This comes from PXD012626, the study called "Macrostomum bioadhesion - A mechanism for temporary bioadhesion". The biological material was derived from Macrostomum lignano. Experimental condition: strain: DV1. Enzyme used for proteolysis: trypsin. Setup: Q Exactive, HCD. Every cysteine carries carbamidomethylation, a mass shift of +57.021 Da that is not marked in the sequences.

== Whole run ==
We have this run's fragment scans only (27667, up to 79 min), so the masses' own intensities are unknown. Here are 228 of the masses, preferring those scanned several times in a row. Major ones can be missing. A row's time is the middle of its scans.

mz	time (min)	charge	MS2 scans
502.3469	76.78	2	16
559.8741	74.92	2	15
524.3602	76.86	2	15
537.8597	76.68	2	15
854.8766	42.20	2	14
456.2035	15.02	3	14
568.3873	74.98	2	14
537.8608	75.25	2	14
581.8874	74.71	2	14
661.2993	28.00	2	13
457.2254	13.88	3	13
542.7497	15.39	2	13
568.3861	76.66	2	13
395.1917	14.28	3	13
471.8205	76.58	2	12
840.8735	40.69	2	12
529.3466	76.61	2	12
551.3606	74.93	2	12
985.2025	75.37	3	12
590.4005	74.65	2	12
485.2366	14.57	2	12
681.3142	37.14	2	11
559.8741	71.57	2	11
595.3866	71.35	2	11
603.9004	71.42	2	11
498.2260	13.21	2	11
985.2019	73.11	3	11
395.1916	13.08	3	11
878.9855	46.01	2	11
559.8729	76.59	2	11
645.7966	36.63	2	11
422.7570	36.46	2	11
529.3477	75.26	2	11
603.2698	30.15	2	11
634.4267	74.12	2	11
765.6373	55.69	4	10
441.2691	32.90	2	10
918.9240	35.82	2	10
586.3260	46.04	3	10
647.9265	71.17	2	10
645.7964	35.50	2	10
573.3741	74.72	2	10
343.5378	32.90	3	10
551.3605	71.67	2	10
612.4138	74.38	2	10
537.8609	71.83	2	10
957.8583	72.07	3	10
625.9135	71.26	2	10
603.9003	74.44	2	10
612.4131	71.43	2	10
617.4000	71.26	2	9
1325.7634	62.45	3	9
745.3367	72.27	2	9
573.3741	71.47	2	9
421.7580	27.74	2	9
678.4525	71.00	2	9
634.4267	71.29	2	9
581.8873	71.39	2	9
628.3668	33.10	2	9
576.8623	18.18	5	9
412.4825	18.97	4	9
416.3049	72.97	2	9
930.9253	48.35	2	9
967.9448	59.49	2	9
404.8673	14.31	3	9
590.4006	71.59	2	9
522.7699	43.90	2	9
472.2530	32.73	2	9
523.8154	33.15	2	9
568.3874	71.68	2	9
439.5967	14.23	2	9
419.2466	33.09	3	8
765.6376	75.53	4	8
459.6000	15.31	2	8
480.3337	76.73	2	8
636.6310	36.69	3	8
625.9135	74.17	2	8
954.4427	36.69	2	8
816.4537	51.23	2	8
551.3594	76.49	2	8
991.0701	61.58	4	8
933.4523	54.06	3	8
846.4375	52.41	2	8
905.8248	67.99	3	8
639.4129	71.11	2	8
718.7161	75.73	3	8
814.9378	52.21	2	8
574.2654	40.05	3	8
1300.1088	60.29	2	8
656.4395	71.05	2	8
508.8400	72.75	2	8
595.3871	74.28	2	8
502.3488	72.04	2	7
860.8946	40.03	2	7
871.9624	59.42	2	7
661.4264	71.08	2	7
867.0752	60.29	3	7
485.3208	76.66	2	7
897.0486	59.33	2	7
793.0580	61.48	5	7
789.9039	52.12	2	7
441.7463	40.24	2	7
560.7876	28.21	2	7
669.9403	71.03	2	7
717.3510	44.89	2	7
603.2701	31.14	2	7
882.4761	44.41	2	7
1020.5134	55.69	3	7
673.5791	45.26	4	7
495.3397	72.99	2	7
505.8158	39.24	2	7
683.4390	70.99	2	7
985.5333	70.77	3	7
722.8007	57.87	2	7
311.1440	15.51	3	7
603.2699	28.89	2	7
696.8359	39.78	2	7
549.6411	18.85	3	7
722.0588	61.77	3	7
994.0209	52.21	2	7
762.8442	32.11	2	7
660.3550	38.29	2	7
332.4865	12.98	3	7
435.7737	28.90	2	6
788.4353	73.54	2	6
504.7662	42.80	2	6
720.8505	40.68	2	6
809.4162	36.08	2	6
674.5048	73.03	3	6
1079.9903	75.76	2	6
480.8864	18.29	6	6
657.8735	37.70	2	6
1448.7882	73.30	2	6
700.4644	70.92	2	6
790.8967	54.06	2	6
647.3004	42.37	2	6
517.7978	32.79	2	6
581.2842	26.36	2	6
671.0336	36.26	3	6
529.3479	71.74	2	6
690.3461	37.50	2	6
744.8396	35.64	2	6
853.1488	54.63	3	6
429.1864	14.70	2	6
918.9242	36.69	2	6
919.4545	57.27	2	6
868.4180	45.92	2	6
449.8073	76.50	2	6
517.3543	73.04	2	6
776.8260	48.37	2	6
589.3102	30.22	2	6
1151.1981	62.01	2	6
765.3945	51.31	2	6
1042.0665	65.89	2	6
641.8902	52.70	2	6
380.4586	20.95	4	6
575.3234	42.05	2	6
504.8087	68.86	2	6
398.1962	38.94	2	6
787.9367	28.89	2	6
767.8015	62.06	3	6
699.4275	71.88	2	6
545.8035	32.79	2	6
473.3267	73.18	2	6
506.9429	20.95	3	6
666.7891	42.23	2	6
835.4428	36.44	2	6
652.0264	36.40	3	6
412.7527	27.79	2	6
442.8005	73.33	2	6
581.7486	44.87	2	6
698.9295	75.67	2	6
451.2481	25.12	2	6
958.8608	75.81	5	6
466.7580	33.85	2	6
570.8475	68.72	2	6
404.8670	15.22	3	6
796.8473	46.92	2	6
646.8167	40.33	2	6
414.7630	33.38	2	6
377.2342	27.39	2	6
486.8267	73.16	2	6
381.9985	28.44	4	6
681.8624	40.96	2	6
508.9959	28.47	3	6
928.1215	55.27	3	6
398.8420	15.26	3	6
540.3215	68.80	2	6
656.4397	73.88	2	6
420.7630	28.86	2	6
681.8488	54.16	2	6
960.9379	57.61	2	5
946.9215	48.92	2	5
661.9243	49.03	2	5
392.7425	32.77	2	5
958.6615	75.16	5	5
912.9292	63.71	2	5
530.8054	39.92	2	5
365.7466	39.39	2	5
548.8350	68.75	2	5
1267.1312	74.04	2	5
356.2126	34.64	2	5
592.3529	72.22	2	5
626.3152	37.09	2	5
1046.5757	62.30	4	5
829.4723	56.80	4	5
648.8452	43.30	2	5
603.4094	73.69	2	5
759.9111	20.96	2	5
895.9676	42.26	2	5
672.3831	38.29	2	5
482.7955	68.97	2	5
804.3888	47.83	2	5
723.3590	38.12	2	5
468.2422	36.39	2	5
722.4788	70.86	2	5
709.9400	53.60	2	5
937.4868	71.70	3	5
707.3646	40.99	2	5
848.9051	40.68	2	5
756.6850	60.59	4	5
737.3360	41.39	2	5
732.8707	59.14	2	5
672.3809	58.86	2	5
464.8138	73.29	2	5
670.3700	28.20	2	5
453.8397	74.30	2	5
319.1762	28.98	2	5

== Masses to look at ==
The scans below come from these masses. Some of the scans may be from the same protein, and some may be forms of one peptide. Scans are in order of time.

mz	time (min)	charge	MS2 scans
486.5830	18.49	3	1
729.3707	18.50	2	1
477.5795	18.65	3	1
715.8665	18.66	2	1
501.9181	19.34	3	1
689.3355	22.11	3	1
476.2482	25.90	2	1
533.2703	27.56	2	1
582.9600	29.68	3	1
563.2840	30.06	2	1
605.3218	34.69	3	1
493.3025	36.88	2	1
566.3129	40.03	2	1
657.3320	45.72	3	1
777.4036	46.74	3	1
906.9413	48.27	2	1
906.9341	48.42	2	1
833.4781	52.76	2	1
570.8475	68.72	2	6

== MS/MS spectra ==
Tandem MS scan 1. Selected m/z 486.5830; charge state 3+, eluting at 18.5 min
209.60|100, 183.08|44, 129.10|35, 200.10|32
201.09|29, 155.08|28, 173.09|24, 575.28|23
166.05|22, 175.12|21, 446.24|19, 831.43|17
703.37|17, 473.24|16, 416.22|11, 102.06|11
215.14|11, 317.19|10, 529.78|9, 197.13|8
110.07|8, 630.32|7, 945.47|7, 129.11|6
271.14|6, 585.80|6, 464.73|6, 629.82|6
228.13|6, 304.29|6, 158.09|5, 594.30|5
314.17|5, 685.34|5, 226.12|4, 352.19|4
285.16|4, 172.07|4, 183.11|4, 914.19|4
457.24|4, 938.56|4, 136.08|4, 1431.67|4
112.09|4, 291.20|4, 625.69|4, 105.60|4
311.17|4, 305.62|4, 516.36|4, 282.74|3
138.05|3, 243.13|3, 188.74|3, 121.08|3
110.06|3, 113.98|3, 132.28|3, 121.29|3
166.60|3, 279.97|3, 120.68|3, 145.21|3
Plausible peptides: {"AQAELNGAKEEAAR": "99%"}
Marked peaks: 102.06 = imm E | 112.09 = imm R-NH3 | 158.09 = y(1)-NH3 | 175.12 = y(1) | 183.08 = b(2)-NH3 | 200.10 = b(2) | 271.14 = b(3) | 285.16 = int LNG | 314.17 = int AEL | 317.19 = y(3) | 352.19 = y(6)²⁺ | 416.22 = y(8)²⁺ | 446.24 = y(4) | 464.73 = y(9)-NH3²⁺ | 473.24 = y(9)²⁺ | 529.78 = y(10)²⁺ | 575.28 = y(5) | 585.80 = y(11)-NH3²⁺ | 594.30 = y(11)²⁺ | 629.82 = y(12)²⁺ | 630.32 = y(12)²⁺+i | 685.34 = y(13)-NH3²⁺ | 703.37 = y(6) | 831.43 = y(8) | 945.47 = y(9)

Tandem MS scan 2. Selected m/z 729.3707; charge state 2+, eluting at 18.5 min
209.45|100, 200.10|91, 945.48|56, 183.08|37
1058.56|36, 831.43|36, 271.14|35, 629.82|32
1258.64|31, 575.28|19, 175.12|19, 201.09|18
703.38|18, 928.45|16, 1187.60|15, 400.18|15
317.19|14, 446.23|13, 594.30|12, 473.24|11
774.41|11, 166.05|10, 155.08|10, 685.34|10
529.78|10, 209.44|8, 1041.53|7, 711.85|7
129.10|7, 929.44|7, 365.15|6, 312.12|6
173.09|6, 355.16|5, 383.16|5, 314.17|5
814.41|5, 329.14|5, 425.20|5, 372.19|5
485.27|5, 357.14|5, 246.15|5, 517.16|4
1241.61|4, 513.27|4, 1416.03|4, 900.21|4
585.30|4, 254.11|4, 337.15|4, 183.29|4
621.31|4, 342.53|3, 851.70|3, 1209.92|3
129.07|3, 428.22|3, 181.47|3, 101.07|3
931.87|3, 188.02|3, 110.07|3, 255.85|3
The same neutral mass as scan 1, at another charge and at about the same time. The peaks in common include scan 1's y(5), y(6), y(8), y(9), y(9)²⁺, y(10)²⁺, y(11)²⁺ and y(12)²⁺.
Plausible peptides: {"AQAELNGAKEEAAR": "99%"}
Marked peaks: 101.07 = imm Q | 129.07 = int GA | 173.09 = int AE-CO | 175.12 = y(1) | 183.08 = b(2)-NH3 | 200.10 = b(2) | 201.09 = int AE | 246.15 = y(2) | 254.11 = b(3)-NH3 | 271.14 = b(3) | 314.17 = int AEL | 317.19 = y(3) | 329.14 = int QAE | 372.19 = a(4) | 383.16 = b(4)-NH3 | 400.18 = b(4) | 428.22 = int AELN | 446.23 = y(4) | 473.24 = y(9)²⁺ | 485.27 = a(5) | 513.27 = b(5) | 529.78 = y(10)²⁺ | 575.28 = y(5) | 585.30 = y(11)-H2O²⁺ | 594.30 = y(11)²⁺ | 621.31 = y(12)-NH3²⁺ | 629.82 = y(12)²⁺ | 685.34 = y(13)-NH3²⁺ | 703.38 = y(6) | 774.41 = y(7) | 814.41 = y(8)-NH3 | 831.43 = y(8) | 928.45 = y(9)-NH3 | 945.48 = y(9) | 1041.53 = y(10)-NH3 | 1058.56 = y(10) | 1187.60 = y(11) | 1241.61 = y(12)-NH3 | 1258.64 = y(12)

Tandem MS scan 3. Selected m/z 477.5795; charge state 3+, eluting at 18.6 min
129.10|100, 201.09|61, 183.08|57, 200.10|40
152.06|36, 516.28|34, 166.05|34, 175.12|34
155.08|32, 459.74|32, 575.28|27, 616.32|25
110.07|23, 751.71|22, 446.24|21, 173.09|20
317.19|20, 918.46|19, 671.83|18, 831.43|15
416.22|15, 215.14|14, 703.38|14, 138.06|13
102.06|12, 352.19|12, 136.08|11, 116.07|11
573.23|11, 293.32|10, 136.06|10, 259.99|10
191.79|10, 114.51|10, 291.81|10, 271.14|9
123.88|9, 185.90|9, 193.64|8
Plausible peptides: {"AQAELSGAKEEAAR": "99%"}
Marked peaks: 102.06 = imm E | 173.09 = int AE-CO | 175.12 = y(1) | 183.08 = b(2)-NH3 | 200.10 = b(2) | 201.09 = int AE | 271.14 = b(3) | 317.19 = y(3) | 352.19 = y(6)²⁺ | 416.22 = y(8)²⁺ | 446.24 = y(4) | 459.74 = y(9)²⁺ | 516.28 = y(10)²⁺ | 575.28 = y(5) | 616.32 = y(12)²⁺ | 671.83 = y(13)-NH3²⁺ | 703.38 = y(6) | 831.43 = y(8) | 918.46 = y(9)

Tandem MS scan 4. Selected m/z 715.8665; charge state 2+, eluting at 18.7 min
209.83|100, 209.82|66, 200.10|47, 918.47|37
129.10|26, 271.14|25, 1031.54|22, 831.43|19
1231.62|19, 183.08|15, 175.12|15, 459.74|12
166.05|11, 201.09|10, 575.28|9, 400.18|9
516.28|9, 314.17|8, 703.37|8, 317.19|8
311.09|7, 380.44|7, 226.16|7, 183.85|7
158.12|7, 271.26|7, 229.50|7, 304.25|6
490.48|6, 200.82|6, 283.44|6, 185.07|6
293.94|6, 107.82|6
The same neutral mass as scan 3, in a different charge state and at about the same time. Recurring here: scan 3's y(1), y(3), y(5), y(6), y(8), y(9), y(9)²⁺ and y(10)²⁺.
Plausible peptides: {"AQAELSGAKEEAAR": "99%"}
Marked peaks: 175.12 = y(1) | 183.08 = b(2)-NH3 | 200.10 = b(2) | 201.09 = int AE | 271.14 = b(3) | 314.17 = int AEL | 317.19 = y(3) | 400.18 = b(4) | 459.74 = y(9)²⁺ | 516.28 = y(10)²⁺ | 575.28 = y(5) | 703.37 = y(6) | 831.43 = y(8) | 918.47 = y(9) | 1031.54 = y(10) | 1231.62 = y(12)

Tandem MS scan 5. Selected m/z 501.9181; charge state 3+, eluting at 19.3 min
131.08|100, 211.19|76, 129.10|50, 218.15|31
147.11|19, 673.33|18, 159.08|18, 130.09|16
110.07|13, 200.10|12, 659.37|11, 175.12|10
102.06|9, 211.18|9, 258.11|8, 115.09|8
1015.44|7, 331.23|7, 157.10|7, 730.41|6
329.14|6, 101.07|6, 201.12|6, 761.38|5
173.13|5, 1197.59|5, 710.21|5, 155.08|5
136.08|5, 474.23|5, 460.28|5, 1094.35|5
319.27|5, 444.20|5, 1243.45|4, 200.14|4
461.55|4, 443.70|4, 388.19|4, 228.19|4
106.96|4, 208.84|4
Plausible peptides: {"SAGERDSAAAQEIAK": "99%"}
Marked peaks: 101.07 = imm Q | 102.06 = imm E | 129.10 = y(1)-H2O | 130.09 = y(1)-NH3 | 131.08 = a(2) | 147.11 = y(1) | 159.08 = b(2) | 200.10 = int AQ | 200.14 = y(2)-H2O | 201.12 = y(2)-NH3 | 218.15 = y(2) | 258.11 = int QE | 329.14 = int AQE | 331.23 = y(3) | 460.28 = y(4) | 659.37 = y(6) | 673.33 = y(13)²⁺ | 730.41 = y(7)

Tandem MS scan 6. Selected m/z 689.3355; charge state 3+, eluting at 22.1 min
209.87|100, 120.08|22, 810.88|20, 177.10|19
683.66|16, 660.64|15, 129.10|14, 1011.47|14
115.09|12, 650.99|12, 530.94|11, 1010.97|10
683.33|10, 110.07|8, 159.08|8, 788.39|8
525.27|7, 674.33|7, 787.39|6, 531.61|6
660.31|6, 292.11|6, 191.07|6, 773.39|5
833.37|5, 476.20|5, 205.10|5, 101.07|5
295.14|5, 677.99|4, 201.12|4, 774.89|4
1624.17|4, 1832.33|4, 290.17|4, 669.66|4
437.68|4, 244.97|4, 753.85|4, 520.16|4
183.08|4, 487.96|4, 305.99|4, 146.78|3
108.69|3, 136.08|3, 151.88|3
Plausible peptides: unknown

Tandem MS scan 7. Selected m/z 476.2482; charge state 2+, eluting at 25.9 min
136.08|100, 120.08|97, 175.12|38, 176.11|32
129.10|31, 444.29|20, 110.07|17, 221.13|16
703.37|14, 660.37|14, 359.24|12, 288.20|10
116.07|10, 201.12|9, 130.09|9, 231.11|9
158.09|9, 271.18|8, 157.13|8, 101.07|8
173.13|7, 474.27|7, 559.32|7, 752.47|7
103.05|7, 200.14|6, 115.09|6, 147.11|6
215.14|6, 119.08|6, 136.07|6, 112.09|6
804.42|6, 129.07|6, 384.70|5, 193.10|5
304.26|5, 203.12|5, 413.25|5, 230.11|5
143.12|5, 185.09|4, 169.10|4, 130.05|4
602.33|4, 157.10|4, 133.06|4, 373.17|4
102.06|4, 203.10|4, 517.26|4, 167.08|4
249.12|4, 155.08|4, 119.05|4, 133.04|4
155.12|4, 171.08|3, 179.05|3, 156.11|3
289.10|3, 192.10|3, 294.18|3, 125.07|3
Plausible peptides: {"FTTQDALR": "99%"}
Marked peaks: 101.07 = imm Q | 112.09 = imm R-NH3 | 120.08 = imm F | 158.09 = y(1)-NH3 | 175.12 = y(1) | 221.13 = a(2) | 231.11 = b(2)-H2O | 249.12 = b(2) | 271.18 = y(2)-NH3 | 288.20 = y(2) | 359.24 = y(3) | 474.27 = y(4) | 602.33 = y(5) | 703.37 = y(6) | 804.42 = y(7)

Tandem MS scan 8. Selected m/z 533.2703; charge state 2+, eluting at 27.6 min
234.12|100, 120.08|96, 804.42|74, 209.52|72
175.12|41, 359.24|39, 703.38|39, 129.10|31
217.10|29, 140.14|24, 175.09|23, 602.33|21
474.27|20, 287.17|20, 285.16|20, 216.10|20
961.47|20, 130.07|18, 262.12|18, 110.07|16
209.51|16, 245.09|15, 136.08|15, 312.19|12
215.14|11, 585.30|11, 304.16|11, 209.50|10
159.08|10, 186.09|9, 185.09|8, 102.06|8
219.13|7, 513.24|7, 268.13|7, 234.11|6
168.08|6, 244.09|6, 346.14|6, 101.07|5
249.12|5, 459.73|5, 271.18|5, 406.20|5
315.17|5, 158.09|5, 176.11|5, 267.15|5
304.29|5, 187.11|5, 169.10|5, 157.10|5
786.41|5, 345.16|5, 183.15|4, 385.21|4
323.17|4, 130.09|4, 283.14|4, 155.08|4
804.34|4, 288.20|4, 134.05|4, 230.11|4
Compared with scan 7, this peptide measures about 114.04 Da heavier. The peaks in common include scan 7's y(1), y(2), y(3), y(4), y(5), y(6) and y(7).
Plausible peptides: {"NFTTQDALR": "99%"}
Marked peaks: 101.07 = imm Q | 120.08 = imm F | 158.09 = y(1)-NH3 | 175.12 = y(1) | 216.10 = int QD-CO | 230.11 = int TQ | 234.12 = a(2) | 244.09 = int QD | 245.09 = b(2)-NH3 | 249.12 = int FT | 262.12 = b(2) | 271.18 = y(2)-NH3 | 288.20 = y(2) | 345.16 = b(3)-H2O | 346.14 = b(3)-NH3 | 359.24 = y(3) | 474.27 = y(4) | 585.30 = y(5)-NH3 | 602.33 = y(5) | 703.38 = y(6) | 786.41 = y(7)-H2O | 804.42 = y(7)

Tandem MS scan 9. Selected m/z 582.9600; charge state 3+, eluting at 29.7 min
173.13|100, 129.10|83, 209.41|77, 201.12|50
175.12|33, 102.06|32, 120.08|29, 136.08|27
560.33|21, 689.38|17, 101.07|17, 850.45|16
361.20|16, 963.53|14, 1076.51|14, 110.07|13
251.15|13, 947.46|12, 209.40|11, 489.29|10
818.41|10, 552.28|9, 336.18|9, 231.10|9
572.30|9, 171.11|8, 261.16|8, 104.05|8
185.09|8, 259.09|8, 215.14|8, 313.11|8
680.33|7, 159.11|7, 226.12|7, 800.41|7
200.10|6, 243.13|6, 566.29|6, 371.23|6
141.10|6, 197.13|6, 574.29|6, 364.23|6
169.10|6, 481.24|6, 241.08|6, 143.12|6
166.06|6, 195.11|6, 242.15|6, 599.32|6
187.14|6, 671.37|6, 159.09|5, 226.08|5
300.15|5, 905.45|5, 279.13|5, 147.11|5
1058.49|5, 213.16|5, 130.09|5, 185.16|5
Plausible peptides: {"KLENSVEEEEAKWR": "99%"}
Marked peaks: 102.06 = imm E | 159.09 = imm W | 175.12 = y(1) | 336.18 = b(6)²⁺ | 361.20 = y(2) | 371.23 = b(3) | 489.29 = y(3) | 560.33 = y(4) | 572.30 = b(5) | 671.37 = b(6) | 689.38 = y(5) | 800.41 = b(7) | 818.41 = y(6) | 947.46 = y(7) | 1058.49 = b(9) | 1076.51 = y(8)
Apparently also in the isolation window: TVIGLQAGYNK/2 at m/z 582.33, with 147.11 = y(1) | 201.12 = b(2) | 261.16 = y(2) | 481.24 = y(4) | 552.28 = y(5) | 680.33 = y(6) | 850.45 = y(8) | 963.53 = y(9)

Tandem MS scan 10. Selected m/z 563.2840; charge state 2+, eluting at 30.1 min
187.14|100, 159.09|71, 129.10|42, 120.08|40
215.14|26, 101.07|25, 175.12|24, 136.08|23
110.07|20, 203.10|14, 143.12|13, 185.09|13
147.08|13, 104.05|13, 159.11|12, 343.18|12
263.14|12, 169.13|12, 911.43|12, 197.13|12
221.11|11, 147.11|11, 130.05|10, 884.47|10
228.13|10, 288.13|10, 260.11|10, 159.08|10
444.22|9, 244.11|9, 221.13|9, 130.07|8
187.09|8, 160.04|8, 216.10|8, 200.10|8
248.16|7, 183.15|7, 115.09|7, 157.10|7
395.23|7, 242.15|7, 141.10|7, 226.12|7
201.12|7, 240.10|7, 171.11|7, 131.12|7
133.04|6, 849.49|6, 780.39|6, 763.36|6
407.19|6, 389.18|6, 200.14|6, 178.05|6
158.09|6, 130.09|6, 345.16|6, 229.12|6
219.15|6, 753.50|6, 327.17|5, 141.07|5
Plausible peptides: {"TLMQQEFTK": "80%", "anything else": "20%"}
Marked peaks: 101.07 = imm Q | 104.05 = imm M | 120.08 = imm F | 129.10 = y(1)-H2O | 130.09 = y(1)-NH3 | 147.11 = y(1) | 187.14 = a(2) | 197.13 = b(2)-H2O | 215.14 = b(2) | 248.16 = y(2) | 395.23 = y(3) | 763.36 = y(6)-NH3 | 780.39 = y(6) | 911.43 = y(7)

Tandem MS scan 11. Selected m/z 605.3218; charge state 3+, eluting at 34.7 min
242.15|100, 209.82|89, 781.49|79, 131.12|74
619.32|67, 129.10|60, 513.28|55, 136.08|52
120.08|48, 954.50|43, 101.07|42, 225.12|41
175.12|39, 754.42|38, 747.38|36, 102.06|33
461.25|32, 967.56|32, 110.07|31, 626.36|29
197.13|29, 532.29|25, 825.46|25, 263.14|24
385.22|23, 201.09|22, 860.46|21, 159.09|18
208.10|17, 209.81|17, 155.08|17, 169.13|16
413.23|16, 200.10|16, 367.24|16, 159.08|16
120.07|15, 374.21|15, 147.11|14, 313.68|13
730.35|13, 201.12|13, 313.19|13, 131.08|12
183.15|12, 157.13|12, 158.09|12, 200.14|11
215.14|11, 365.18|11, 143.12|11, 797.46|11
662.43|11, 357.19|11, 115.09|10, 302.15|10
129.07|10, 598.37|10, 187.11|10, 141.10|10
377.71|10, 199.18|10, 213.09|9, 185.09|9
Plausible peptides: {"RIDQLQAELQSASAQR": "99%"}
Marked peaks: 101.07 = imm Q | 102.06 = imm E | 158.09 = y(1)-NH3 | 175.12 = y(1) | 313.19 = int LQA | 313.68 = b(5)²⁺ | 357.19 = y(3)-NH3 | 365.18 = y(7)-H2O²⁺ | 374.21 = y(3) | 377.71 = b(6)²⁺ | 385.22 = b(3) | 413.23 = b(7)²⁺ | 461.25 = y(4) | 513.28 = b(4) | 532.29 = y(5) | 598.37 = a(5) | 619.32 = y(6) | 626.36 = b(5) | 730.35 = y(7)-NH3 | 747.38 = y(7) | 754.42 = b(6) | 797.46 = a(7) | 825.46 = b(7) | 860.46 = y(8) | 954.50 = b(8)

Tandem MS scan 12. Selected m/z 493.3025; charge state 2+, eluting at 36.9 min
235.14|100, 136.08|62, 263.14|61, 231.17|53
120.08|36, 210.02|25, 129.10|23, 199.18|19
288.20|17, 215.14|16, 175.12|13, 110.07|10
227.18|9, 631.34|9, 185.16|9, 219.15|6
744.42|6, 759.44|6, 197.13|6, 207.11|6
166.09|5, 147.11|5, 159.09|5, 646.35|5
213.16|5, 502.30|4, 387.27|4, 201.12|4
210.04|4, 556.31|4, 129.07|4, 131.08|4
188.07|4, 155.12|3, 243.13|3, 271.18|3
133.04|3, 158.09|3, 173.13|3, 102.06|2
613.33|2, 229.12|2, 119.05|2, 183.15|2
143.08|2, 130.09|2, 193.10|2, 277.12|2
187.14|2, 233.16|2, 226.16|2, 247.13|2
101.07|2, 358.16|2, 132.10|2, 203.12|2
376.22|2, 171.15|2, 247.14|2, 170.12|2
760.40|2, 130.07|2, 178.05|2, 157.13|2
Plausible peptides: unassigned

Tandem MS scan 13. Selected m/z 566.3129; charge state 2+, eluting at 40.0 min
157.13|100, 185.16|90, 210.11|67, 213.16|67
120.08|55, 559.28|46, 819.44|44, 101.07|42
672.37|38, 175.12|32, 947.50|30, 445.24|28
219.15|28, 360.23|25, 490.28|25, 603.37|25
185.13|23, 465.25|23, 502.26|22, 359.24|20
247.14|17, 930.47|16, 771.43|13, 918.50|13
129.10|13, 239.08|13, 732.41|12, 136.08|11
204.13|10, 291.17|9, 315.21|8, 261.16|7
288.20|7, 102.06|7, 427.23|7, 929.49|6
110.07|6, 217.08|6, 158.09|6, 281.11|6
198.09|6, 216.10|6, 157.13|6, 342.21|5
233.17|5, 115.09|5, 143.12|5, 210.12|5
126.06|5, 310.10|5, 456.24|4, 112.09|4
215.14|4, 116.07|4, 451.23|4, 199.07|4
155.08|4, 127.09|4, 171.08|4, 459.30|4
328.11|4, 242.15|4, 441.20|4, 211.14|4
Plausible peptides: {"AIQSELMALR": "99%"}
Marked peaks: 101.07 = imm Q | 102.06 = imm E | 112.09 = imm R-NH3 | 157.13 = a(2) | 158.09 = y(1)-NH3 | 175.12 = y(1) | 185.13 = b(2) | 288.20 = y(2) | 342.21 = y(3)-NH3 | 359.24 = y(3) | 465.25 = y(8)-H2O²⁺ | 490.28 = y(4) | 603.37 = y(5) | 732.41 = y(6) | 819.44 = y(7) | 929.49 = y(8)-H2O | 930.47 = y(8)-NH3 | 947.50 = y(8)
Apparently also in the isolation window: VIFVLGGPGSGK/2 at m/z 565.83, with 204.13 = y(2) | 213.16 = b(2) | 291.17 = y(3) | 360.23 = b(3) | 445.24 = y(5) | 459.30 = b(4) | 502.26 = y(6) | 559.28 = y(7) | 672.37 = y(8) | 771.43 = y(9) | 918.50 = y(10)

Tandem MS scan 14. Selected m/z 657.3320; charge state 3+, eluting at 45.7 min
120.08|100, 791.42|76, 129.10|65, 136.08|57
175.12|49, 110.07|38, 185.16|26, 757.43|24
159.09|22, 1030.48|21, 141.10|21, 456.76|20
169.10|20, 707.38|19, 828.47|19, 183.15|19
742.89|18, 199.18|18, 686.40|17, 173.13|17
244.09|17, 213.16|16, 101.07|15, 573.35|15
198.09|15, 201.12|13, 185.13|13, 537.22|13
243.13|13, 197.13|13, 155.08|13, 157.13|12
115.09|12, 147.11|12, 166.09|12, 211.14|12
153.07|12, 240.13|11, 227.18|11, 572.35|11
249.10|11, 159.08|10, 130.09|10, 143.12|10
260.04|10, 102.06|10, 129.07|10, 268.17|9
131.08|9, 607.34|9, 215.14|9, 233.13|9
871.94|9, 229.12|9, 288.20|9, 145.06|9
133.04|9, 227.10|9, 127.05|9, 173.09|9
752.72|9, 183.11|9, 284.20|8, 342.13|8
Plausible peptides: {"GSAGDPAAEANQLVDELRR selected as M+1": "90%"}
Marked peaks: 101.07 = imm Q | 102.06 = imm E | 127.05 = b(2)-H2O | 145.06 = b(2) | 175.12 = y(1) | 198.09 = b(3)-H2O | 573.35 = y(4) | 607.34 = y(10)²⁺ | 707.38 = y(12)²⁺ | 742.89 = y(13)²⁺ | 791.42 = y(14)²⁺

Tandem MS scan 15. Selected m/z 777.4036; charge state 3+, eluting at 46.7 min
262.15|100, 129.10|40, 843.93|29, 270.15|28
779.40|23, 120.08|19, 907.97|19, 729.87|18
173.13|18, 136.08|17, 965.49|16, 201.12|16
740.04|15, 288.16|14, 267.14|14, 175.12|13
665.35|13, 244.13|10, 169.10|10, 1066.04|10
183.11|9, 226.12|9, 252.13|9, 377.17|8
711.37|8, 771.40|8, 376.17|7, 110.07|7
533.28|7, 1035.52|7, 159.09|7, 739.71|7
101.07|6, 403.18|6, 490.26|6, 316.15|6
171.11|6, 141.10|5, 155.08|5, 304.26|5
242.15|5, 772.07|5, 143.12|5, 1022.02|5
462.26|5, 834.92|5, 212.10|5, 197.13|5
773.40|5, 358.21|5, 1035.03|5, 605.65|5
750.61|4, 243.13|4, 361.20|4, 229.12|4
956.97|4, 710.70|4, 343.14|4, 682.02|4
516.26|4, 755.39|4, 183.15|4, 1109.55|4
Plausible peptides: {"LSSLDKEVEGLQQALADRDSR": "99%"}
Marked peaks: 101.07 = imm Q | 143.12 = int GL-CO | 171.11 = int GL | 173.13 = a(2) | 175.12 = y(1) | 183.11 = b(2)-H2O | 201.12 = b(2) | 229.12 = int LD | 242.15 = int LQ | 244.13 = int DK | 262.15 = y(2) | 267.14 = y(4)²⁺ | 270.15 = b(3)-H2O | 288.16 = b(3) | 316.15 = int SLD | 403.18 = int SSLD | 516.26 = b(5) | 533.28 = y(4) | 665.35 = y(12)²⁺ | 710.70 = y(19)³⁺ | 729.87 = y(13)²⁺ | 739.71 = y(20)³⁺ | 740.04 = y(20)³⁺+i | 755.39 = b(7)-H2O | 771.40 = p-H2O³⁺ | 773.40 = b(7) | 779.40 = y(14)²⁺ | 834.92 = y(15)-H2O²⁺ | 843.93 = y(15)²⁺ | 907.97 = y(16)²⁺ | 956.97 = y(17)-NH3²⁺ | 965.49 = y(17)²⁺ | 1022.02 = y(18)²⁺ | 1035.03 = b(19)²⁺ | 1035.52 = b(19)²⁺+i

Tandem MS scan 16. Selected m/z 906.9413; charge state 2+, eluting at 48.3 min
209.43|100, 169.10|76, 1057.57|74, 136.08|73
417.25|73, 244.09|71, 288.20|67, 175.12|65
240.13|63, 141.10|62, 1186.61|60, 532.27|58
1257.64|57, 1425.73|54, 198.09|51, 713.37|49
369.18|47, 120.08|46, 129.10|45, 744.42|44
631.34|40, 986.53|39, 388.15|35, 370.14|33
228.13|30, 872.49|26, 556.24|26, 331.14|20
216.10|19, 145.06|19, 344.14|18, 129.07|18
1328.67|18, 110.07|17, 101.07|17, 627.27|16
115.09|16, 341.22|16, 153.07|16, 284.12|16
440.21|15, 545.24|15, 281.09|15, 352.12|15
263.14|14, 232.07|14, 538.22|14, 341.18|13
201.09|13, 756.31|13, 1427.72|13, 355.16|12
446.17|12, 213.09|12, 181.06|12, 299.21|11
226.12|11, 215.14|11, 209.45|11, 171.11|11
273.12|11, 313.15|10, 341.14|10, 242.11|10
Plausible peptides: {"GSAGDPAAEANQLVDELR": "99%"}
Marked peaks: 101.07 = imm Q | 129.07 = int AG | 141.10 = int PA-CO | 145.06 = b(2) | 169.10 = int PA | 175.12 = y(1) | 198.09 = b(3)-H2O | 201.09 = int AE | 213.09 = int DP | 216.10 = b(3) | 240.13 = int PAA | 244.09 = int AGD | 273.12 = b(4) | 284.12 = int DPA | 288.20 = y(2) | 341.14 = int AGDP | 341.22 = int QLV | 344.14 = int VDE | 355.16 = int DPAA | 369.18 = int PAAE | 370.14 = b(5)-H2O | 388.15 = b(5) | 417.25 = y(3) | 440.21 = int PAAEA | 532.27 = y(4) | 538.22 = b(7)-H2O | 556.24 = b(7) | 627.27 = b(8) | 631.34 = y(5) | 713.37 = y(13)²⁺ | 744.42 = y(6) | 756.31 = b(9) | 872.49 = y(7) | 986.53 = y(8) | 1057.57 = y(9) | 1186.61 = y(10) | 1257.64 = y(11) | 1328.67 = y(12) | 1425.73 = y(13)

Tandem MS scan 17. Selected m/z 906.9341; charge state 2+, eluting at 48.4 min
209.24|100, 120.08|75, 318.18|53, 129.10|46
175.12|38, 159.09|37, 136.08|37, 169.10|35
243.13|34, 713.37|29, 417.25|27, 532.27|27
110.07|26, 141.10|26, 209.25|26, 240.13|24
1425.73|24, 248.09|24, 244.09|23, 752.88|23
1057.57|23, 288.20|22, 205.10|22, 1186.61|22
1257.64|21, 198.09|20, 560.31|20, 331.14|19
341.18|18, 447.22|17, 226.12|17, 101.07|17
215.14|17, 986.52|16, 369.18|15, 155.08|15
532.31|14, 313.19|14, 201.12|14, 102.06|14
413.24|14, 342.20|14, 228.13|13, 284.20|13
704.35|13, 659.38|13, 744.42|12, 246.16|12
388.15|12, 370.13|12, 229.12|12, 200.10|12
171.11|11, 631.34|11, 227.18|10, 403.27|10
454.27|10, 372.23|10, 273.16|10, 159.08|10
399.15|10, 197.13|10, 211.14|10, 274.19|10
The same precursor as scan 16 and at about the same time. The peaks in common include scan 16's y(5), y(6), y(8), y(9), y(10), y(11), y(13) and y(13)²⁺.
Plausible peptides: {"GSAGDPAAEANQLVDELR": "90%"}
Marked peaks: 101.07 = imm Q | 102.06 = imm E | 175.12 = y(1) | 198.09 = b(3)-H2O | 240.13 = int PAA | 244.09 = int AGD | 288.20 = y(2) | 369.18 = int PAAE | 370.13 = b(5)-H2O | 388.15 = b(5) | 417.25 = y(3) | 532.27 = y(4) | 631.34 = y(5) | 713.37 = y(13)²⁺ | 744.42 = y(6) | 986.52 = y(8) | 1057.57 = y(9) | 1186.61 = y(10) | 1257.64 = y(11) | 1425.73 = y(13)

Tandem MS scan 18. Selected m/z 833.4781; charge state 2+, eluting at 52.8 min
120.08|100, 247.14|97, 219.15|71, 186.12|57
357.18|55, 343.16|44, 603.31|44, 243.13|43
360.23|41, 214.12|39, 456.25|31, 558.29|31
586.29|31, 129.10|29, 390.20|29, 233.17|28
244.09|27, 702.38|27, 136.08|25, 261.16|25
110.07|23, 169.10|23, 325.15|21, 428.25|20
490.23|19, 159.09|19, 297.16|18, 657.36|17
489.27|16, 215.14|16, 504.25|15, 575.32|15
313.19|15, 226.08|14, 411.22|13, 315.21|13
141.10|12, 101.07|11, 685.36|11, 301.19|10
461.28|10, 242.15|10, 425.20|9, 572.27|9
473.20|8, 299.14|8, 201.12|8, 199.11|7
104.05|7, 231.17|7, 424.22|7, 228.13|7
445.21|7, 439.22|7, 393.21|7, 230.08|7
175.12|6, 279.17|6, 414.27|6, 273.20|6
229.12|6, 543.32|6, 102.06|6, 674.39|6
Plausible peptides: no confident match

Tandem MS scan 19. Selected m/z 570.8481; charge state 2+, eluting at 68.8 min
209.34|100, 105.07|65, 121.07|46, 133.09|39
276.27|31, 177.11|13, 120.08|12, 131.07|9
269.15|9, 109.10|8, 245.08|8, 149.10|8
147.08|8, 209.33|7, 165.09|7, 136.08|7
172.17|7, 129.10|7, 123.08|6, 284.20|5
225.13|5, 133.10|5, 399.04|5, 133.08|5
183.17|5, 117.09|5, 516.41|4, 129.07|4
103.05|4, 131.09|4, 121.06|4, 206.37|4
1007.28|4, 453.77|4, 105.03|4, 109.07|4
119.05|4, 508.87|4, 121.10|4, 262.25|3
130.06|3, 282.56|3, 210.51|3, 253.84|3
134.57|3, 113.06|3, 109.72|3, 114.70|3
Plausible peptides: unidentified

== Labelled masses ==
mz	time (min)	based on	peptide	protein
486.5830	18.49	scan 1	AQAELNGAKEEAAR	Uncharacterized protein (A0A267GWA8)
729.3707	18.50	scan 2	AQAELNGAKEEAAR	Uncharacterized protein (A0A267GWA8)
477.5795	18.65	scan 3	AQAELSGAKEEAAR	Uncharacterized protein (A0A267GWA8)
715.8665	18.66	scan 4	AQAELSGAKEEAAR	Uncharacterized protein (A0A267GWA8)
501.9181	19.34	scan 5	SAGERDSAAAQEIAK	Uncharacterized protein (A0A267GWA8)
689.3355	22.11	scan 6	no label	-
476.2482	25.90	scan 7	FTTQDALR	Uncharacterized protein (A0A267GWA8)
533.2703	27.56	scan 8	NFTTQDALR	Uncharacterized protein (A0A267GWA8)
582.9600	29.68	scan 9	KLENSVEEEEAKWR	Uncharacterized protein (A0A267GWA8)
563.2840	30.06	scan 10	TLMQQEFTK (uncertain)	Uncharacterized protein (A0A267GWA8), if the peptide is right
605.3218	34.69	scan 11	RIDQLQAELQSASAQR	Uncharacterized protein (A0A267GWA8)
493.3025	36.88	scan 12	no label	-
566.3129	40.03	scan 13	AIQSELMALR	Uncharacterized protein (A0A267GWA8)
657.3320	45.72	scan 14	GSAGDPAAEANQLVDELRR selected as M+1	Uncharacterized protein (A0A267GWA8)
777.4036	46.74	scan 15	LSSLDKEVEGLQQALADRDSR	Uncharacterized protein (A0A267GWA8)
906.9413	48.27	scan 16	GSAGDPAAEANQLVDELR	Uncharacterized protein (A0A267GWA8)
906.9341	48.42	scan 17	GSAGDPAAEANQLVDELR	Uncharacterized protein (A0A267GWA8)
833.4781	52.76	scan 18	no label	-
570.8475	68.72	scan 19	probably an ethoxylated polymer, in a series with steps of C2H4O	-

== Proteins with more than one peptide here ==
- Scans 1, 2, 3, 4, 5, 7, 8, 9, 11, 13, 14, 15, 16 and 17: 11 peptides of Uncharacterized protein (BOX15_Mlig032047g1, A0A267GWA8). These scans cover residues 498-532, 576-596, 629-637, 652-661, 699-726, 912-926 and 940-953 of its 1067 residues. Scan 10 may belong here too.